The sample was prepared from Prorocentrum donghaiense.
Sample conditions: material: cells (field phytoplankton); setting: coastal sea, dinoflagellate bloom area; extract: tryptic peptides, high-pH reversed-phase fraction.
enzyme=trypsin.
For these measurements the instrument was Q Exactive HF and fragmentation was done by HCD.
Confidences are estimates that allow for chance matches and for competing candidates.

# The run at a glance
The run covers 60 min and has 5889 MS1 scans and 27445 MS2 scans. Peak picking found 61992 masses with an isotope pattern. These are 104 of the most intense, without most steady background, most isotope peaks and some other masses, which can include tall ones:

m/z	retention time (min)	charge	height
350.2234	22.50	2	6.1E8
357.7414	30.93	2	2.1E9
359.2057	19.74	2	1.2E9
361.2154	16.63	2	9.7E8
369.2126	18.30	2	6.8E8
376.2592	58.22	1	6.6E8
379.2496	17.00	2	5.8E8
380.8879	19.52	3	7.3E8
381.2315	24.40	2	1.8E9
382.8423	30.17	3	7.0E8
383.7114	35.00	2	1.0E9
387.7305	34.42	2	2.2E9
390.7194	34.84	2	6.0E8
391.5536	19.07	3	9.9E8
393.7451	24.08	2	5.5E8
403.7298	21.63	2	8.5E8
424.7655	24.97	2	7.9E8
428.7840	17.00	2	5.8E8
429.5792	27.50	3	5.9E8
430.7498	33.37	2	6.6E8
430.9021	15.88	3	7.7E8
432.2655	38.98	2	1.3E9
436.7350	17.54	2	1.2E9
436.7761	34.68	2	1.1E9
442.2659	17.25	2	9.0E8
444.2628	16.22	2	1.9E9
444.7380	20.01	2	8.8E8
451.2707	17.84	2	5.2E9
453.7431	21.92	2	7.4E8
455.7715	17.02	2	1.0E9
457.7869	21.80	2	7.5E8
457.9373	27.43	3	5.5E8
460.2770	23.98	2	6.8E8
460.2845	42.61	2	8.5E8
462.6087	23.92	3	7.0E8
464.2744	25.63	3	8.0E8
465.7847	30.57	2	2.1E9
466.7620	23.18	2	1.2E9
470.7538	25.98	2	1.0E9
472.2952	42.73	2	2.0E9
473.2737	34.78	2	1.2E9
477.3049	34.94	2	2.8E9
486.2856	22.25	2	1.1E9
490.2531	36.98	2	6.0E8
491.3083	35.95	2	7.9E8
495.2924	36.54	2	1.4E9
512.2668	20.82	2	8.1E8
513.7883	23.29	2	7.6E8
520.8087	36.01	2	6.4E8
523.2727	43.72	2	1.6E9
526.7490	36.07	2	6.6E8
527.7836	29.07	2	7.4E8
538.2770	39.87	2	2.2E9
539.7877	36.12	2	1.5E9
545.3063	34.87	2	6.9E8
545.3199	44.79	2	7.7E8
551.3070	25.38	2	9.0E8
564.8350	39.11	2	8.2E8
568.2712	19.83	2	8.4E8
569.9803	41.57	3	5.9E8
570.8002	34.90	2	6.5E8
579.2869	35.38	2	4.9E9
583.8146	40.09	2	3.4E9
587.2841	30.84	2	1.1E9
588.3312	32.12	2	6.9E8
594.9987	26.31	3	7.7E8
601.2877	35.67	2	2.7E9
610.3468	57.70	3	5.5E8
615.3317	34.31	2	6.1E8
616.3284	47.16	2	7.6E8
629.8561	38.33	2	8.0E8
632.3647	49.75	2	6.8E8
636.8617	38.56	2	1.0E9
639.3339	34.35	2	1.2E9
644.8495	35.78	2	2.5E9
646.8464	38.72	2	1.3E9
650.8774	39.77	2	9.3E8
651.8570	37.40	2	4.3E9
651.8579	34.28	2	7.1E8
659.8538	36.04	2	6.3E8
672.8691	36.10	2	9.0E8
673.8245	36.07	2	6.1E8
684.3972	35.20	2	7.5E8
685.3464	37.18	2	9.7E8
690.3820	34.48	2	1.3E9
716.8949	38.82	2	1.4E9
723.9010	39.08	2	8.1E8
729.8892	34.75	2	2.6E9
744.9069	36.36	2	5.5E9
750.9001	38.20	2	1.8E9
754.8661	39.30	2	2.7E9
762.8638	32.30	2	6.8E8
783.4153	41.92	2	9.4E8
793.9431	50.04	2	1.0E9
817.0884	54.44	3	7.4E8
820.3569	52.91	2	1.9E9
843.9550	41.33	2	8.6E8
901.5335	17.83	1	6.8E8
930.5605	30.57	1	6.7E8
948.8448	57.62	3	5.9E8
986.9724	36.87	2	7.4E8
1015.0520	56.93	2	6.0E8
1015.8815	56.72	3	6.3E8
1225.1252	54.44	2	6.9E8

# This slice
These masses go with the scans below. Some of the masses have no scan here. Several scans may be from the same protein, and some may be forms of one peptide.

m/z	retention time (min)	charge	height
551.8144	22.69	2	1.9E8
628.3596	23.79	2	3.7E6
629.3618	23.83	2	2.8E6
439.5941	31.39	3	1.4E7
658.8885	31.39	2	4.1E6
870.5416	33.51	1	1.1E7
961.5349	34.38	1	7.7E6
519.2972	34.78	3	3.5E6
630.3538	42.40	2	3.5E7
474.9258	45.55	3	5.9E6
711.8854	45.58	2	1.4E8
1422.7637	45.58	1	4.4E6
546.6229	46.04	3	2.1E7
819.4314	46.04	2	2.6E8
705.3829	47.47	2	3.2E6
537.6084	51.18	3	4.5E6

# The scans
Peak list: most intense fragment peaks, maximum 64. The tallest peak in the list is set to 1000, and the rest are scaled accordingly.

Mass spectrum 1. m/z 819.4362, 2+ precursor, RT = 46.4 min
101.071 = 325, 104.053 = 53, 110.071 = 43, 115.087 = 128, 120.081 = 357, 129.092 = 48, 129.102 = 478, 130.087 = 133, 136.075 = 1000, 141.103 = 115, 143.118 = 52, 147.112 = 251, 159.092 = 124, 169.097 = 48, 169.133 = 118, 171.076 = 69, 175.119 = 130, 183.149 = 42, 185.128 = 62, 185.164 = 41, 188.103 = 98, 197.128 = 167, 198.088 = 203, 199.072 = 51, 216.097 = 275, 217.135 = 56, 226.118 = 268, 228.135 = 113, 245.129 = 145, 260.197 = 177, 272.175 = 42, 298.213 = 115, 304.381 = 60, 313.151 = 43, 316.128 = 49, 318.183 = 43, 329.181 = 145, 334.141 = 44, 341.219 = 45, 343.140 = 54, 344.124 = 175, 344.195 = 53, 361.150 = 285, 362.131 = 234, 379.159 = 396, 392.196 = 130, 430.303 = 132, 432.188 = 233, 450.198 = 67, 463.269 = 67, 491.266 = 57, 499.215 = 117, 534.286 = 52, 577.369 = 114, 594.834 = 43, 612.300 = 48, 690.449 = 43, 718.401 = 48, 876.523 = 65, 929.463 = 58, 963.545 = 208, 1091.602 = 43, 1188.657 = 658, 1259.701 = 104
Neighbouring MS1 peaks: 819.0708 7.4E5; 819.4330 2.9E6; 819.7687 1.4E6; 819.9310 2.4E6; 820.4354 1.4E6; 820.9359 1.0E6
Labelled peaks: {"a1": 101.071, "imm. F": 120.081, "y1-H2O": 129.102, "y1-NH3": 130.087, "imm. Y": 136.075, "int. AP-CO": 141.103, "y1": 147.112, "int. AP": 169.097, "a2": 188.103, "b2-H2O": 198.088, "b2-NH3": 199.072, "b2": 216.097, "int. PQ": 226.118, "y2": 260.197, "int. PQS": 313.151, "int. IFG": 318.183, "b3-H2O": 361.150, "b3-NH3": 362.131, "b3": 379.159, "y4": 430.303, "b4-H2O": 432.188, "b4": 450.198, "int. PQSGE": 499.215, "y5": 577.369, "y11++": 594.834, "int. PQSGEI": 612.300, "y6": 690.449, "y8": 876.523, "y9": 963.545, "y10": 1091.602, "y11": 1188.657, "y12": 1259.701}
Proposed sequence: QSYAPQSGEIFGILK
Assignment confidence: 0.90
Alternatives: -
Source protein: Uncharacterized protein (PCOR1329_LOCUS69053, A0ABN9WSE5, Prorocentrum cordatum)

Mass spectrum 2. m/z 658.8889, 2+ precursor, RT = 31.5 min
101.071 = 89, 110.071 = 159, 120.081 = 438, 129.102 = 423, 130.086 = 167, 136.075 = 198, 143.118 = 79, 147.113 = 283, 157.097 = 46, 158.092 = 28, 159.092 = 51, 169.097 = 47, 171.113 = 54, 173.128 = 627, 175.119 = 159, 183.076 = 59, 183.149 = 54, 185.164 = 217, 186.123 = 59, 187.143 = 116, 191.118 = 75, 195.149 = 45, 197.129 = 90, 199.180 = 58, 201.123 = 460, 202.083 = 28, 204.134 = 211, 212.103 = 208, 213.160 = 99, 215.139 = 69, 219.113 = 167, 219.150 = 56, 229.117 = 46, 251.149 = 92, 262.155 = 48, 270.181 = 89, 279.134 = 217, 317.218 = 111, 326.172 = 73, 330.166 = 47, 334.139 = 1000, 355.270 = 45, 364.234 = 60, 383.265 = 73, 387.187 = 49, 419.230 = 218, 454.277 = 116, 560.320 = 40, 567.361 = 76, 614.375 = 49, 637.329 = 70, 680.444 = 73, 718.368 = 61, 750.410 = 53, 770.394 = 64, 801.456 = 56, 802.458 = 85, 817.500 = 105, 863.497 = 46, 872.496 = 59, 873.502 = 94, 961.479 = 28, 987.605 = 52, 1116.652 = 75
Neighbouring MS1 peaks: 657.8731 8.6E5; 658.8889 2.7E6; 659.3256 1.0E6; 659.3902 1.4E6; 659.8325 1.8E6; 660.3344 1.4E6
Labelled peaks: {"imm. H": 110.071, "y1-H2O": 129.102, "y1-NH3": 130.086, "y1": 147.113, "a2": 173.128, "y2-H2O": 186.123, "b2": 201.123, "y2": 204.134, "y3": 317.218, "b3": 330.166, "int. IHI": 364.234, "b4": 387.187, "y4": 454.277, "y5": 567.361, "b6": 637.329, "y6": 680.444, "b7": 750.410, "y7": 817.500, "b8": 863.497, "y9": 987.605, "y10": 1116.652}
Proposed sequence: TVEGIHIIHLGK
Assignment confidence: 0.99
Alternatives: -
Source protein: 40S ribosomal protein SA (PCOR1329_LOCUS70268, A0ABN9WW93, Prorocentrum cordatum)

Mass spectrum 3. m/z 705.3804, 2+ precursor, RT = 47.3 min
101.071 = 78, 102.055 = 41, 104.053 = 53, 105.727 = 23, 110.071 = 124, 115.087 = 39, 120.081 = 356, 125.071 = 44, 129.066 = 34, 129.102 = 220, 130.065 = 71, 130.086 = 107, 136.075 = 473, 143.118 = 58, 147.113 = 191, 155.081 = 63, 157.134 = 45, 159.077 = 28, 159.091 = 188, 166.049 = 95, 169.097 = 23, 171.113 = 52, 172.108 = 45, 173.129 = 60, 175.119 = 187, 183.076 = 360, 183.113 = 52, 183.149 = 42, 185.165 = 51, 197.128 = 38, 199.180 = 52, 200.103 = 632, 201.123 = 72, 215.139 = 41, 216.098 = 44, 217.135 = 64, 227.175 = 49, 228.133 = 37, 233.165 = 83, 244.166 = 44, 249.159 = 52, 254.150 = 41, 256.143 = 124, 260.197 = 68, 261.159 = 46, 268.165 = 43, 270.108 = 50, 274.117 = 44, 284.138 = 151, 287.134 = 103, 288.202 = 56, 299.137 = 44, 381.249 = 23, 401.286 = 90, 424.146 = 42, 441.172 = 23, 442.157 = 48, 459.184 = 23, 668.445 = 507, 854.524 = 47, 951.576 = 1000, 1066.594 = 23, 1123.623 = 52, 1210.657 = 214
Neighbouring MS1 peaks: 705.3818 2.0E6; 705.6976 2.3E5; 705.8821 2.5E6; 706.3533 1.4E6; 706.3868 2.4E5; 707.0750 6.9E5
Labelled peaks: {"imm. Q": 101.071, "int. AV-CO": 143.118, "imm. W": 159.091, "int. PA": 169.097, "int. AV": 171.113, "a2": 172.108, "y1": 175.119, "b2-NH3": 183.076, "int. LL-CO": 199.180, "b2": 200.103, "int. QS": 216.098, "int. LL": 227.175, "int. PW-CO": 256.143, "int. PAV": 268.165, "b3-NH3": 270.108, "int. PW": 284.138, "b3": 287.134, "y2": 288.202, "int. PAVL": 381.249, "y3": 401.286, "b5-H2O": 441.172, "b5-NH3": 442.157, "b5": 459.184, "y6": 668.445, "y7": 854.524, "y8": 951.576, "y9": 1066.594, "y10": 1123.623, "y11": 1210.657}
Proposed sequence: AQSGDPWPAVLLR
Assignment confidence: 0.99
Alternatives: -
Source protein: Large ribosomal subunit protein uL29m (PCOR1329_LOCUS75287, A0ABN9XBP2, Prorocentrum cordatum)

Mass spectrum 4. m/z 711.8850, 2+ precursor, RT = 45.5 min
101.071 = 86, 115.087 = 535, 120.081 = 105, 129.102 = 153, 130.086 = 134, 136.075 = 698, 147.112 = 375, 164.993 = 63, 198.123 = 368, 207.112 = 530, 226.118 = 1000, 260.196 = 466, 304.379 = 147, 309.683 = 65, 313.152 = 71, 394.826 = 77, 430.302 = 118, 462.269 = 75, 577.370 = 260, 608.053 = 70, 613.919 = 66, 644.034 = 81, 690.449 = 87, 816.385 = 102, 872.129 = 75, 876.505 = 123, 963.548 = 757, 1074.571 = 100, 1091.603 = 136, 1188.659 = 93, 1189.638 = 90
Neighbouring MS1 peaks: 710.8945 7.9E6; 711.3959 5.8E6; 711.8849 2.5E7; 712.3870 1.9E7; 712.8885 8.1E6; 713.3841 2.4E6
Compared with scan 1, this peptide measures about 215.10 Da lighter. The peaks in common include scan 1's y2, y4, y5, y6, y8, y9, y10 and y11.
Labelled peaks: {"imm. Q": 101.071, "imm. F": 120.081, "y1-H2O": 129.102, "y1-NH3": 130.086, "imm. Y": 136.075, "y1": 147.112, "int. PQ-CO": 198.123, "a2": 207.112, "int. PQ": 226.118, "y2": 260.196, "int. PQS": 313.152, "y4": 430.302, "y5": 577.370, "y6": 690.449, "y8": 876.505, "y9": 963.548, "y10-NH3": 1074.571, "y10": 1091.603, "y11": 1188.659}
Proposed sequence: YAPQSGEIFGILK
Assignment confidence: 0.99
Alternatives: -
Source protein: Uncharacterized protein (PCOR1329_LOCUS69053, A0ABN9WSE5, Prorocentrum cordatum)

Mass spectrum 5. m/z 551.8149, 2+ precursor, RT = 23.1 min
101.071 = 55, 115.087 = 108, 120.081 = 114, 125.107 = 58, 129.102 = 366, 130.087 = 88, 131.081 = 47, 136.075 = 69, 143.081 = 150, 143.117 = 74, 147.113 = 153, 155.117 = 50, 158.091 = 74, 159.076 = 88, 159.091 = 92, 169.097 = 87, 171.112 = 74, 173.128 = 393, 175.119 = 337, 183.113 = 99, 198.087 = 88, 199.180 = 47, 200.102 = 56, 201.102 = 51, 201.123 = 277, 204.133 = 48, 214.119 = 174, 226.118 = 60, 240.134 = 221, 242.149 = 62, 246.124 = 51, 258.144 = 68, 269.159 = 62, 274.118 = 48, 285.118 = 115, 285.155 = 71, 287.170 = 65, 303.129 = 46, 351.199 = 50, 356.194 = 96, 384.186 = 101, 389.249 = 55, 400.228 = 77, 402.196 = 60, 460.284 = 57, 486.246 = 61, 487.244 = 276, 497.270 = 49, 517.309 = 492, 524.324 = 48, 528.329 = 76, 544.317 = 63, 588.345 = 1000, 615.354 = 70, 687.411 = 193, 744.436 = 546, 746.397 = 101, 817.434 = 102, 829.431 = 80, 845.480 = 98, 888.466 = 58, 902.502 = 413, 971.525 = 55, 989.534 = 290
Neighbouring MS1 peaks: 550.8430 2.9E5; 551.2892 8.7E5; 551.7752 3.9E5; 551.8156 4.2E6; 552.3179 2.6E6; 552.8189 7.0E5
Labelled peaks: no ion series assigned
Proposed sequence: no peptide assigned

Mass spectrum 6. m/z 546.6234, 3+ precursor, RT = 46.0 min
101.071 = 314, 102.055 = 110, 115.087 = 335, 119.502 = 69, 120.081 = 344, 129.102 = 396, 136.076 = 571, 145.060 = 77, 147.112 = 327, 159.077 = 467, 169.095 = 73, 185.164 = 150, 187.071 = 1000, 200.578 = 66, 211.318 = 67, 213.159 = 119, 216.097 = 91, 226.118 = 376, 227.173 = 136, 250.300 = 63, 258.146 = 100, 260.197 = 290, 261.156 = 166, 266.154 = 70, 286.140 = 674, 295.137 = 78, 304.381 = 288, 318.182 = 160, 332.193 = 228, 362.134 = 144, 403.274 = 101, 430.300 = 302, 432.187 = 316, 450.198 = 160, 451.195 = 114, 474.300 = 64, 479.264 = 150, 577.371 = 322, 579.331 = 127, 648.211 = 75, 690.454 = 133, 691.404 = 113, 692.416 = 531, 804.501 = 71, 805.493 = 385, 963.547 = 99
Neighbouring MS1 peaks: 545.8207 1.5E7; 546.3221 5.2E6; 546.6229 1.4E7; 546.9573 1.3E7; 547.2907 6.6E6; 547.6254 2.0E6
Same neutral mass as scan 1, in a different charge state and at about the same time. Shared peaks include scan 1's b2, b4, y1, y2, y4, y5, y6 and y9.
Labelled peaks: {"a1": 101.071, "imm. E": 102.055, "imm. F": 120.081, "y1-H2O": 129.102, "imm. Y": 136.076, "y1": 147.112, "b2": 216.097, "y2": 260.197, "int. IFG": 318.182, "b3-NH3": 362.134, "y4": 430.300, "b4-H2O": 432.187, "b4": 450.198, "y5": 577.371, "y6": 690.454, "y9": 963.547}
Proposed sequence: QSYAPQSGEIFGILK
Assignment confidence: 0.99
Alternatives: -
Source protein: Uncharacterized protein (PCOR1329_LOCUS69053, A0ABN9WSE5, Prorocentrum cordatum)
Further peaks fit a co-eluting peptide: DAVLLVFANK (2+), giving b2 187.071, y2 261.156, b3 286.140, y3 332.193, y4 479.264, y7 804.501

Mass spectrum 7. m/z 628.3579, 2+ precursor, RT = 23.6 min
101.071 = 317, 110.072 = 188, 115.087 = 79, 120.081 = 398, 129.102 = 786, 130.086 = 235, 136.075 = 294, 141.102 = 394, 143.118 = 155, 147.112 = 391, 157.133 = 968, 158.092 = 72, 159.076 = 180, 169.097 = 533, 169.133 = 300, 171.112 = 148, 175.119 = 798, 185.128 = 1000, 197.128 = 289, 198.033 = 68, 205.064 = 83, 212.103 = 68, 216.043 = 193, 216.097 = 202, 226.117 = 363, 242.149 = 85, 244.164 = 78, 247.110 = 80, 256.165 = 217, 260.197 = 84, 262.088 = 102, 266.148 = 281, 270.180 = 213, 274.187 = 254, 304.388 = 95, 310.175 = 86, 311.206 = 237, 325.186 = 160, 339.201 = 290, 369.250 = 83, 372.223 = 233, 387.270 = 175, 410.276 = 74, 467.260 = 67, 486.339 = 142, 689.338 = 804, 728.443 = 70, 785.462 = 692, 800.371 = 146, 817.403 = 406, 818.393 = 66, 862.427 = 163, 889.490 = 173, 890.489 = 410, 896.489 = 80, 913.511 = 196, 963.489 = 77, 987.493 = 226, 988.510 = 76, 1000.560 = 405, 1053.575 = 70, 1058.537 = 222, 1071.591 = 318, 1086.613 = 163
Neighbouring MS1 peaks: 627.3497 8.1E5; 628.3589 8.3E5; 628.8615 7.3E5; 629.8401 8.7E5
Labelled peaks: {"imm. Q": 101.071, "a2": 157.133, "y1-NH3": 158.092, "y1": 175.119, "b2": 185.128, "b3": 256.165, "y2": 274.187, "b4-H2O": 325.186, "y3": 387.270, "y4": 486.339, "y6": 728.443, "y7": 785.462, "y8-NH3": 896.489, "y9": 1000.560, "y10-H2O": 1053.575, "y10": 1071.591}
Proposed sequence: ALASQGNQVLVR
Assignment confidence: 0.99
Alternatives: -
Source protein: Importin N-terminal domain-containing protein (PCOR1329_LOCUS41982, A0ABN9TSR2, Prorocentrum cordatum)

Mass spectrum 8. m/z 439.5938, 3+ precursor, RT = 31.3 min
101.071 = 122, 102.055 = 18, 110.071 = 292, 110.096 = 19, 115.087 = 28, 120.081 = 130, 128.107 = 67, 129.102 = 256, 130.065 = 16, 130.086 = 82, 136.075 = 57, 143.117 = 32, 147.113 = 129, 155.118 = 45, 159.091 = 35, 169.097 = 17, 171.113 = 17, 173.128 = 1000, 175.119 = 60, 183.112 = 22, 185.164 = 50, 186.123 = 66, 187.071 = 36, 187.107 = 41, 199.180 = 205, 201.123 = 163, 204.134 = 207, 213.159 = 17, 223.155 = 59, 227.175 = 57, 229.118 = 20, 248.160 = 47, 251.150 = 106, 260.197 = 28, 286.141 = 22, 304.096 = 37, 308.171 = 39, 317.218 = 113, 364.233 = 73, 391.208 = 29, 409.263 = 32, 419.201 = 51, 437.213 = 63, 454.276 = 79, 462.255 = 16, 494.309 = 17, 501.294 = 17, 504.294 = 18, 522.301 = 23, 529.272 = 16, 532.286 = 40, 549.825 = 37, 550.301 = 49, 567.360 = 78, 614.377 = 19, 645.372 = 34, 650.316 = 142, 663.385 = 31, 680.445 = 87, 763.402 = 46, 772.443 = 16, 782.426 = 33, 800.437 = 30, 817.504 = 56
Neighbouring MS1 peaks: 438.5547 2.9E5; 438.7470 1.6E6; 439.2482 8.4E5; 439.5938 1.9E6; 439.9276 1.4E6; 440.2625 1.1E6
The same neutral mass as scan 2, in a different charge state and at about the same time. Shared peaks include scan 2's b2, y1, y2, y3, y4, y5, y6 and y7.
Labelled peaks: {"imm. E": 102.055, "imm. H": 110.071, "y1-H2O": 129.102, "y1-NH3": 130.086, "int. GI-CO": 143.117, "y1": 147.113, "int. GI": 171.113, "a2": 173.128, "b2-H2O": 183.112, "y2-H2O": 186.123, "int. EG": 187.071, "y2-NH3": 187.107, "int. II-CO": 199.180, "b2": 201.123, "y2": 204.134, "int. IH-CO": 223.155, "int. II": 227.175, "int. VE": 229.118, "int. IH": 251.150, "int. VEG": 286.141, "int. GIH": 308.171, "y3": 317.218, "int. IHI": 364.233, "int. EGIH": 437.213, "y4": 454.276, "y9++": 494.309, "int. HIIH": 501.294, "y10-H2O++": 549.825, "y5": 567.360, "y6": 680.445, "y7": 817.504}
Proposed sequence: TVEGIHIIHLGK
Assignment confidence: 0.99
Alternatives: -
Source protein: 40S ribosomal protein SA (PCOR1329_LOCUS70268, A0ABN9WW93, Prorocentrum cordatum)

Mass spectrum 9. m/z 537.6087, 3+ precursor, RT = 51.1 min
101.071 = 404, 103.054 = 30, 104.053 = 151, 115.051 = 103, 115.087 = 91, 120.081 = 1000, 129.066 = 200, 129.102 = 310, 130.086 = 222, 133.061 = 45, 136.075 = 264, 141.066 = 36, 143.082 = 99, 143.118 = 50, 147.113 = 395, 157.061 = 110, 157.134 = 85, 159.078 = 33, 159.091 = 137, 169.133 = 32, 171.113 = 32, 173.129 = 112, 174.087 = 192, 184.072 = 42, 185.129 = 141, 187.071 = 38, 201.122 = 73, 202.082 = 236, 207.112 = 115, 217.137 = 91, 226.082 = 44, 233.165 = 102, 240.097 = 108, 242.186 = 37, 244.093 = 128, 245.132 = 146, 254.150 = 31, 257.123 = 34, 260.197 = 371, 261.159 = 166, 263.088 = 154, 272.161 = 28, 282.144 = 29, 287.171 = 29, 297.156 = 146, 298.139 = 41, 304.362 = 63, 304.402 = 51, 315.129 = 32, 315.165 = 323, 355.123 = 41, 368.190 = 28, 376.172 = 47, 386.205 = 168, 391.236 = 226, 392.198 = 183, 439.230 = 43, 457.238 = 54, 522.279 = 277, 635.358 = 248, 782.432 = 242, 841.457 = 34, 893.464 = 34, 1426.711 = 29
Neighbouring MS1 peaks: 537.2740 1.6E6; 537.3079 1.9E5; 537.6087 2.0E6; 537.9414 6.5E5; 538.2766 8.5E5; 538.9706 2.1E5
Labelled peaks: {"imm. Q": 101.071, "imm. M": 104.053, "int. AA-CO": 115.087, "imm. F": 120.081, "y1-H2O": 129.102, "y1-NH3": 130.086, "int. AA": 143.082, "y1": 147.113, "int. LA-CO": 157.134, "int. AD-CO": 159.078, "int. SL-CO": 173.129, "a2": 174.087, "b2-H2O": 184.072, "int. LA": 185.129, "int. AD": 187.071, "int. SL": 201.122, "b2": 202.082, "int. LM-CO": 217.137, "int. FL-CO": 233.165, "y2-H2O": 242.186, "int. DQ": 244.093, "int. LM": 245.132, "int. SLA-H2O": 254.150, "int. QQ": 257.123, "y2": 260.197, "int. FL": 261.159, "int. MM": 263.088, "int. SLA": 272.161, "a3": 287.171, "b3-H2O": 297.156, "b3-NH3": 298.139, "int. ADQ": 315.129, "b3": 315.165, "b4-H2O": 368.190, "int. LMM": 376.172, "b4": 386.205, "y3": 391.236, "int. FLM": 392.198, "b5-H2O": 439.230, "b5": 457.238, "y4": 522.279, "y5": 635.358, "y6": 782.432, "y7-NH3": 893.464}
Proposed sequence: NSLAADQQFLMMLK selected as M+1
Assignment confidence: 0.99
Alternatives: -
Source protein: Uncharacterized protein (PCOR1329_LOCUS69053, A0ABN9WSE5, Prorocentrum cordatum)

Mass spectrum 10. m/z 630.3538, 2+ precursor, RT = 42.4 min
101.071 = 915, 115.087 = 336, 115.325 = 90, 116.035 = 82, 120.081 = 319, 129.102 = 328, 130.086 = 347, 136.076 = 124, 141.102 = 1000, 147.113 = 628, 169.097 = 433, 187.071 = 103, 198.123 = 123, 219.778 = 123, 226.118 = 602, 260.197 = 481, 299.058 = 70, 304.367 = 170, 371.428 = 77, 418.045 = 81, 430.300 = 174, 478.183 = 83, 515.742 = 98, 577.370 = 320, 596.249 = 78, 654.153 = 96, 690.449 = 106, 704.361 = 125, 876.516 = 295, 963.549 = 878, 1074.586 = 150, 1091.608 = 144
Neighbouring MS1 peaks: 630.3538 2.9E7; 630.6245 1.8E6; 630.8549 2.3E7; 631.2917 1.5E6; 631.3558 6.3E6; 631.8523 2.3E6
Compared with scan 4, the neutral mass is about 163.06 Da lighter. The peaks in common include scan 4's y1, y2, y4, y5, y6, y8, y9 and y10.
Labelled peaks: {"imm. Q": 101.071, "imm. F": 120.081, "y1-H2O": 129.102, "y1-NH3": 130.086, "a2": 141.102, "y1": 147.113, "b2": 169.097, "int. GE": 187.071, "int. PQ-CO": 198.123, "int. PQ": 226.118, "y2": 260.197, "y4": 430.300, "y5": 577.370, "y6": 690.449, "y8": 876.516, "y9": 963.549, "y10-NH3": 1074.586, "y10": 1091.608}
Proposed sequence: APQSGEIFGILK
Assignment confidence: 0.99
Alternatives: -
Source protein: Uncharacterized protein (PCOR1329_LOCUS69053, A0ABN9WSE5, Prorocentrum cordatum)

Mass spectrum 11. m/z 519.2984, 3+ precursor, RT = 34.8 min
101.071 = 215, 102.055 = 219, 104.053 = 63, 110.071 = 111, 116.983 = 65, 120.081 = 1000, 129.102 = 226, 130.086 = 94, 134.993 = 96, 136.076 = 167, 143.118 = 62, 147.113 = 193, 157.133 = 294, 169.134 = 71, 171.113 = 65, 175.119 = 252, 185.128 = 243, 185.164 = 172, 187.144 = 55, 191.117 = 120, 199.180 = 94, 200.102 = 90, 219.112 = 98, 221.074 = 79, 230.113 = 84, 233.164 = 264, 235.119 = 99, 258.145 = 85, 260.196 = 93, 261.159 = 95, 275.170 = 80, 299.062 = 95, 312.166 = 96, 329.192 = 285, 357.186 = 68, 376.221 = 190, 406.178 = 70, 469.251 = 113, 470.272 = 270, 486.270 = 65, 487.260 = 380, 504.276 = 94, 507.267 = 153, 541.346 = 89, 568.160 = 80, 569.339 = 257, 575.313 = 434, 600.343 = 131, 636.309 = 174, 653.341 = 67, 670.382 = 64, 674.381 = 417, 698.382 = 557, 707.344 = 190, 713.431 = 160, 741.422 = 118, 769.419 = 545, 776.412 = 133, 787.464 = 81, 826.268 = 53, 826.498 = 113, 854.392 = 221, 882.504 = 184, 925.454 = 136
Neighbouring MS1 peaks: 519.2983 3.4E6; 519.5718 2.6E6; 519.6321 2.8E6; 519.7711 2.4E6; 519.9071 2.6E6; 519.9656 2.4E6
Labelled peaks: no ion series assigned
Proposed sequence: no peptide assigned

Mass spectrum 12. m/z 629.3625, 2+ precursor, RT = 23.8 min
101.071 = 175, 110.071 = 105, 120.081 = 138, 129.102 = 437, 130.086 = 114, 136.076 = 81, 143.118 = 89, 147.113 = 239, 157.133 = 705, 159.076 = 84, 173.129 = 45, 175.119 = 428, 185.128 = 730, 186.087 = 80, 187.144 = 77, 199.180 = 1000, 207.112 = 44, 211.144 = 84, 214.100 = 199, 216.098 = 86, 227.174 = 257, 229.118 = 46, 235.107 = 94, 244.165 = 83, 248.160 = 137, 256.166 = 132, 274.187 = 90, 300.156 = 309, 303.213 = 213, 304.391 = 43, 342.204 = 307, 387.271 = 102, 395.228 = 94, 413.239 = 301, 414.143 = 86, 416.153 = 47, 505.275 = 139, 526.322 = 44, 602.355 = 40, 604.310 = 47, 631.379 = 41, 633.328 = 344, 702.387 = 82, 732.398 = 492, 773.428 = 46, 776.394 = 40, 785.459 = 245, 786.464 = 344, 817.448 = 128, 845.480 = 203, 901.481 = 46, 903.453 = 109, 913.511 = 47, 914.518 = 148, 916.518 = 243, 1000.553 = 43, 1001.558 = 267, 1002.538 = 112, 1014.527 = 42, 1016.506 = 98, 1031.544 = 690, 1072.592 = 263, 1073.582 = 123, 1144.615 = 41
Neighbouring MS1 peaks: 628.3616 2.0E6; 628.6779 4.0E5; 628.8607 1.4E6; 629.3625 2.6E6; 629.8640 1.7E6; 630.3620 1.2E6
Labelled peaks: {"imm. Q": 101.071, "a2": 157.133, "y1": 175.119, "b2": 185.128, "b3": 256.166, "y2": 274.187, "y3": 387.271, "y7": 785.459, "y7 iso1": 786.464, "y8": 913.511, "y8 iso1": 914.518, "y9": 1000.553, "y9 iso1": 1001.558}
Proposed sequence: ALASQGNQVLVR selected as M+2
Assignment confidence: 0.95
Alternatives: -
Source protein: Importin N-terminal domain-containing protein (PCOR1329_LOCUS41982, A0ABN9TSR2, Prorocentrum cordatum)
Further peaks fit a co-eluting peptide: LLDAVTAVDGRK (2+), giving y1 147.113, b2 227.174, y2 303.213, b3 342.204, b4 413.239, y8 845.480, y9 916.518, y10 1031.544

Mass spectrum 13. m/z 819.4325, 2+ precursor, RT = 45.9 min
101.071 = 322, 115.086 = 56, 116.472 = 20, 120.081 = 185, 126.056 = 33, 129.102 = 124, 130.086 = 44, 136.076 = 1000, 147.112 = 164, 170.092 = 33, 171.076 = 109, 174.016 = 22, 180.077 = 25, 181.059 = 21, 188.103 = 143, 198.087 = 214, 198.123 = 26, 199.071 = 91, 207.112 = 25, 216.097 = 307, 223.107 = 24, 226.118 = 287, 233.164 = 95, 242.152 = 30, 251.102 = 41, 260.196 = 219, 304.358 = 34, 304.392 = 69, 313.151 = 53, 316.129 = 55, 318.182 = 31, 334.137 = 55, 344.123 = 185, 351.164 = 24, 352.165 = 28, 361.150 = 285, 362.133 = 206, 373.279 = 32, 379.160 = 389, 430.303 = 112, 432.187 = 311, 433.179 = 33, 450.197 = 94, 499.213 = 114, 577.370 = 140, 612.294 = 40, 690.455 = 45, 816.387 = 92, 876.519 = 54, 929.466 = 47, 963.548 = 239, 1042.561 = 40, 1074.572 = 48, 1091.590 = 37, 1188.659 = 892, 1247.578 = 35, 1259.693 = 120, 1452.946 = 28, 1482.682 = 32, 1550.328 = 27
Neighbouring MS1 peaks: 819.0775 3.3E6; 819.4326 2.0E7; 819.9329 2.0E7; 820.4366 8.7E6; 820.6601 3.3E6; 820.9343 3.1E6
The same neutral mass as scan 6, at another charge and at about the same time. The peaks in common include scan 6's b2, b4, y1, y2, y4, y5, y6 and y9.
Labelled peaks: {"a1": 101.071, "imm. F": 120.081, "y1-H2O": 129.102, "y1-NH3": 130.086, "imm. Y": 136.076, "y1": 147.112, "a2": 188.103, "b2-H2O": 198.087, "int. PQ-CO": 198.123, "b2-NH3": 199.071, "b2": 216.097, "int. SY-CO": 223.107, "int. PQ": 226.118, "int. SY": 251.102, "y2": 260.196, "int. PQS": 313.151, "int. IFG": 318.182, "a3": 351.164, "b3-H2O": 361.150, "b3-NH3": 362.133, "y3": 373.279, "b3": 379.160, "y4": 430.303, "b4-H2O": 432.187, "b4": 450.197, "int. PQSGE": 499.213, "y5": 577.370, "int. PQSGEI": 612.294, "y6": 690.455, "y8": 876.519, "y9": 963.548, "y10-NH3": 1074.572, "y11": 1188.659, "y12": 1259.693}
Proposed sequence: QSYAPQSGEIFGILK
Assignment confidence: 0.99
Alternatives: -
Source protein: Uncharacterized protein (PCOR1329_LOCUS69053, A0ABN9WSE5, Prorocentrum cordatum)

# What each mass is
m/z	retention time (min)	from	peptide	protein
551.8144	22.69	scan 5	unknown	-
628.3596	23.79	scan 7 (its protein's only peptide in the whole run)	ALASQGNQVLVR	Importin N-terminal domain-containing protein (A0ABN9TSR2) (rests on one peptide)
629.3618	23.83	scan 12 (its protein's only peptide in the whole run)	ALASQGNQVLVR selected as M+2	Importin N-terminal domain-containing protein (A0ABN9TSR2) (rests on one peptide)
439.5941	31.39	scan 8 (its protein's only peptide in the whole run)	TVEGIHIIHLGK	40S ribosomal protein SA (A0ABN9WW93) (rests on one peptide)
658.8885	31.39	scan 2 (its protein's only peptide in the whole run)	TVEGIHIIHLGK	40S ribosomal protein SA (A0ABN9WW93) (rests on one peptide)
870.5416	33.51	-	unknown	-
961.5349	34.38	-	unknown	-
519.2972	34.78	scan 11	unknown	-
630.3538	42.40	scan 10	APQSGEIFGILK	Uncharacterized protein (A0ABN9WSE5)
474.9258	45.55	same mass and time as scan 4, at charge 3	YAPQSGEIFGILK	Uncharacterized protein (A0ABN9WSE5)
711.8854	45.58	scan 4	YAPQSGEIFGILK	Uncharacterized protein (A0ABN9WSE5)
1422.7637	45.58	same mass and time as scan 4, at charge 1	YAPQSGEIFGILK	Uncharacterized protein (A0ABN9WSE5)
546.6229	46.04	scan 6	QSYAPQSGEIFGILK	Uncharacterized protein (A0ABN9WSE5)
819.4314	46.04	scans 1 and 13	QSYAPQSGEIFGILK	Uncharacterized protein (A0ABN9WSE5)
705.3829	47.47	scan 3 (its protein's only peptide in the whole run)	AQSGDPWPAVLLR	Large ribosomal subunit protein uL29m (A0ABN9XBP2) (rests on one peptide)
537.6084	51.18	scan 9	NSLAADQQFLMMLK selected as M+1	Uncharacterized protein (A0ABN9WSE5)

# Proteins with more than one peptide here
- Scans 1, 4, 6, 9, 10 and 13: 4 peptides of Uncharacterized protein (PCOR1329_LOCUS69053, A0ABN9WSE5, Prorocentrum cordatum). These scans cover residues 465-479 and 547-560 of its 568 residues.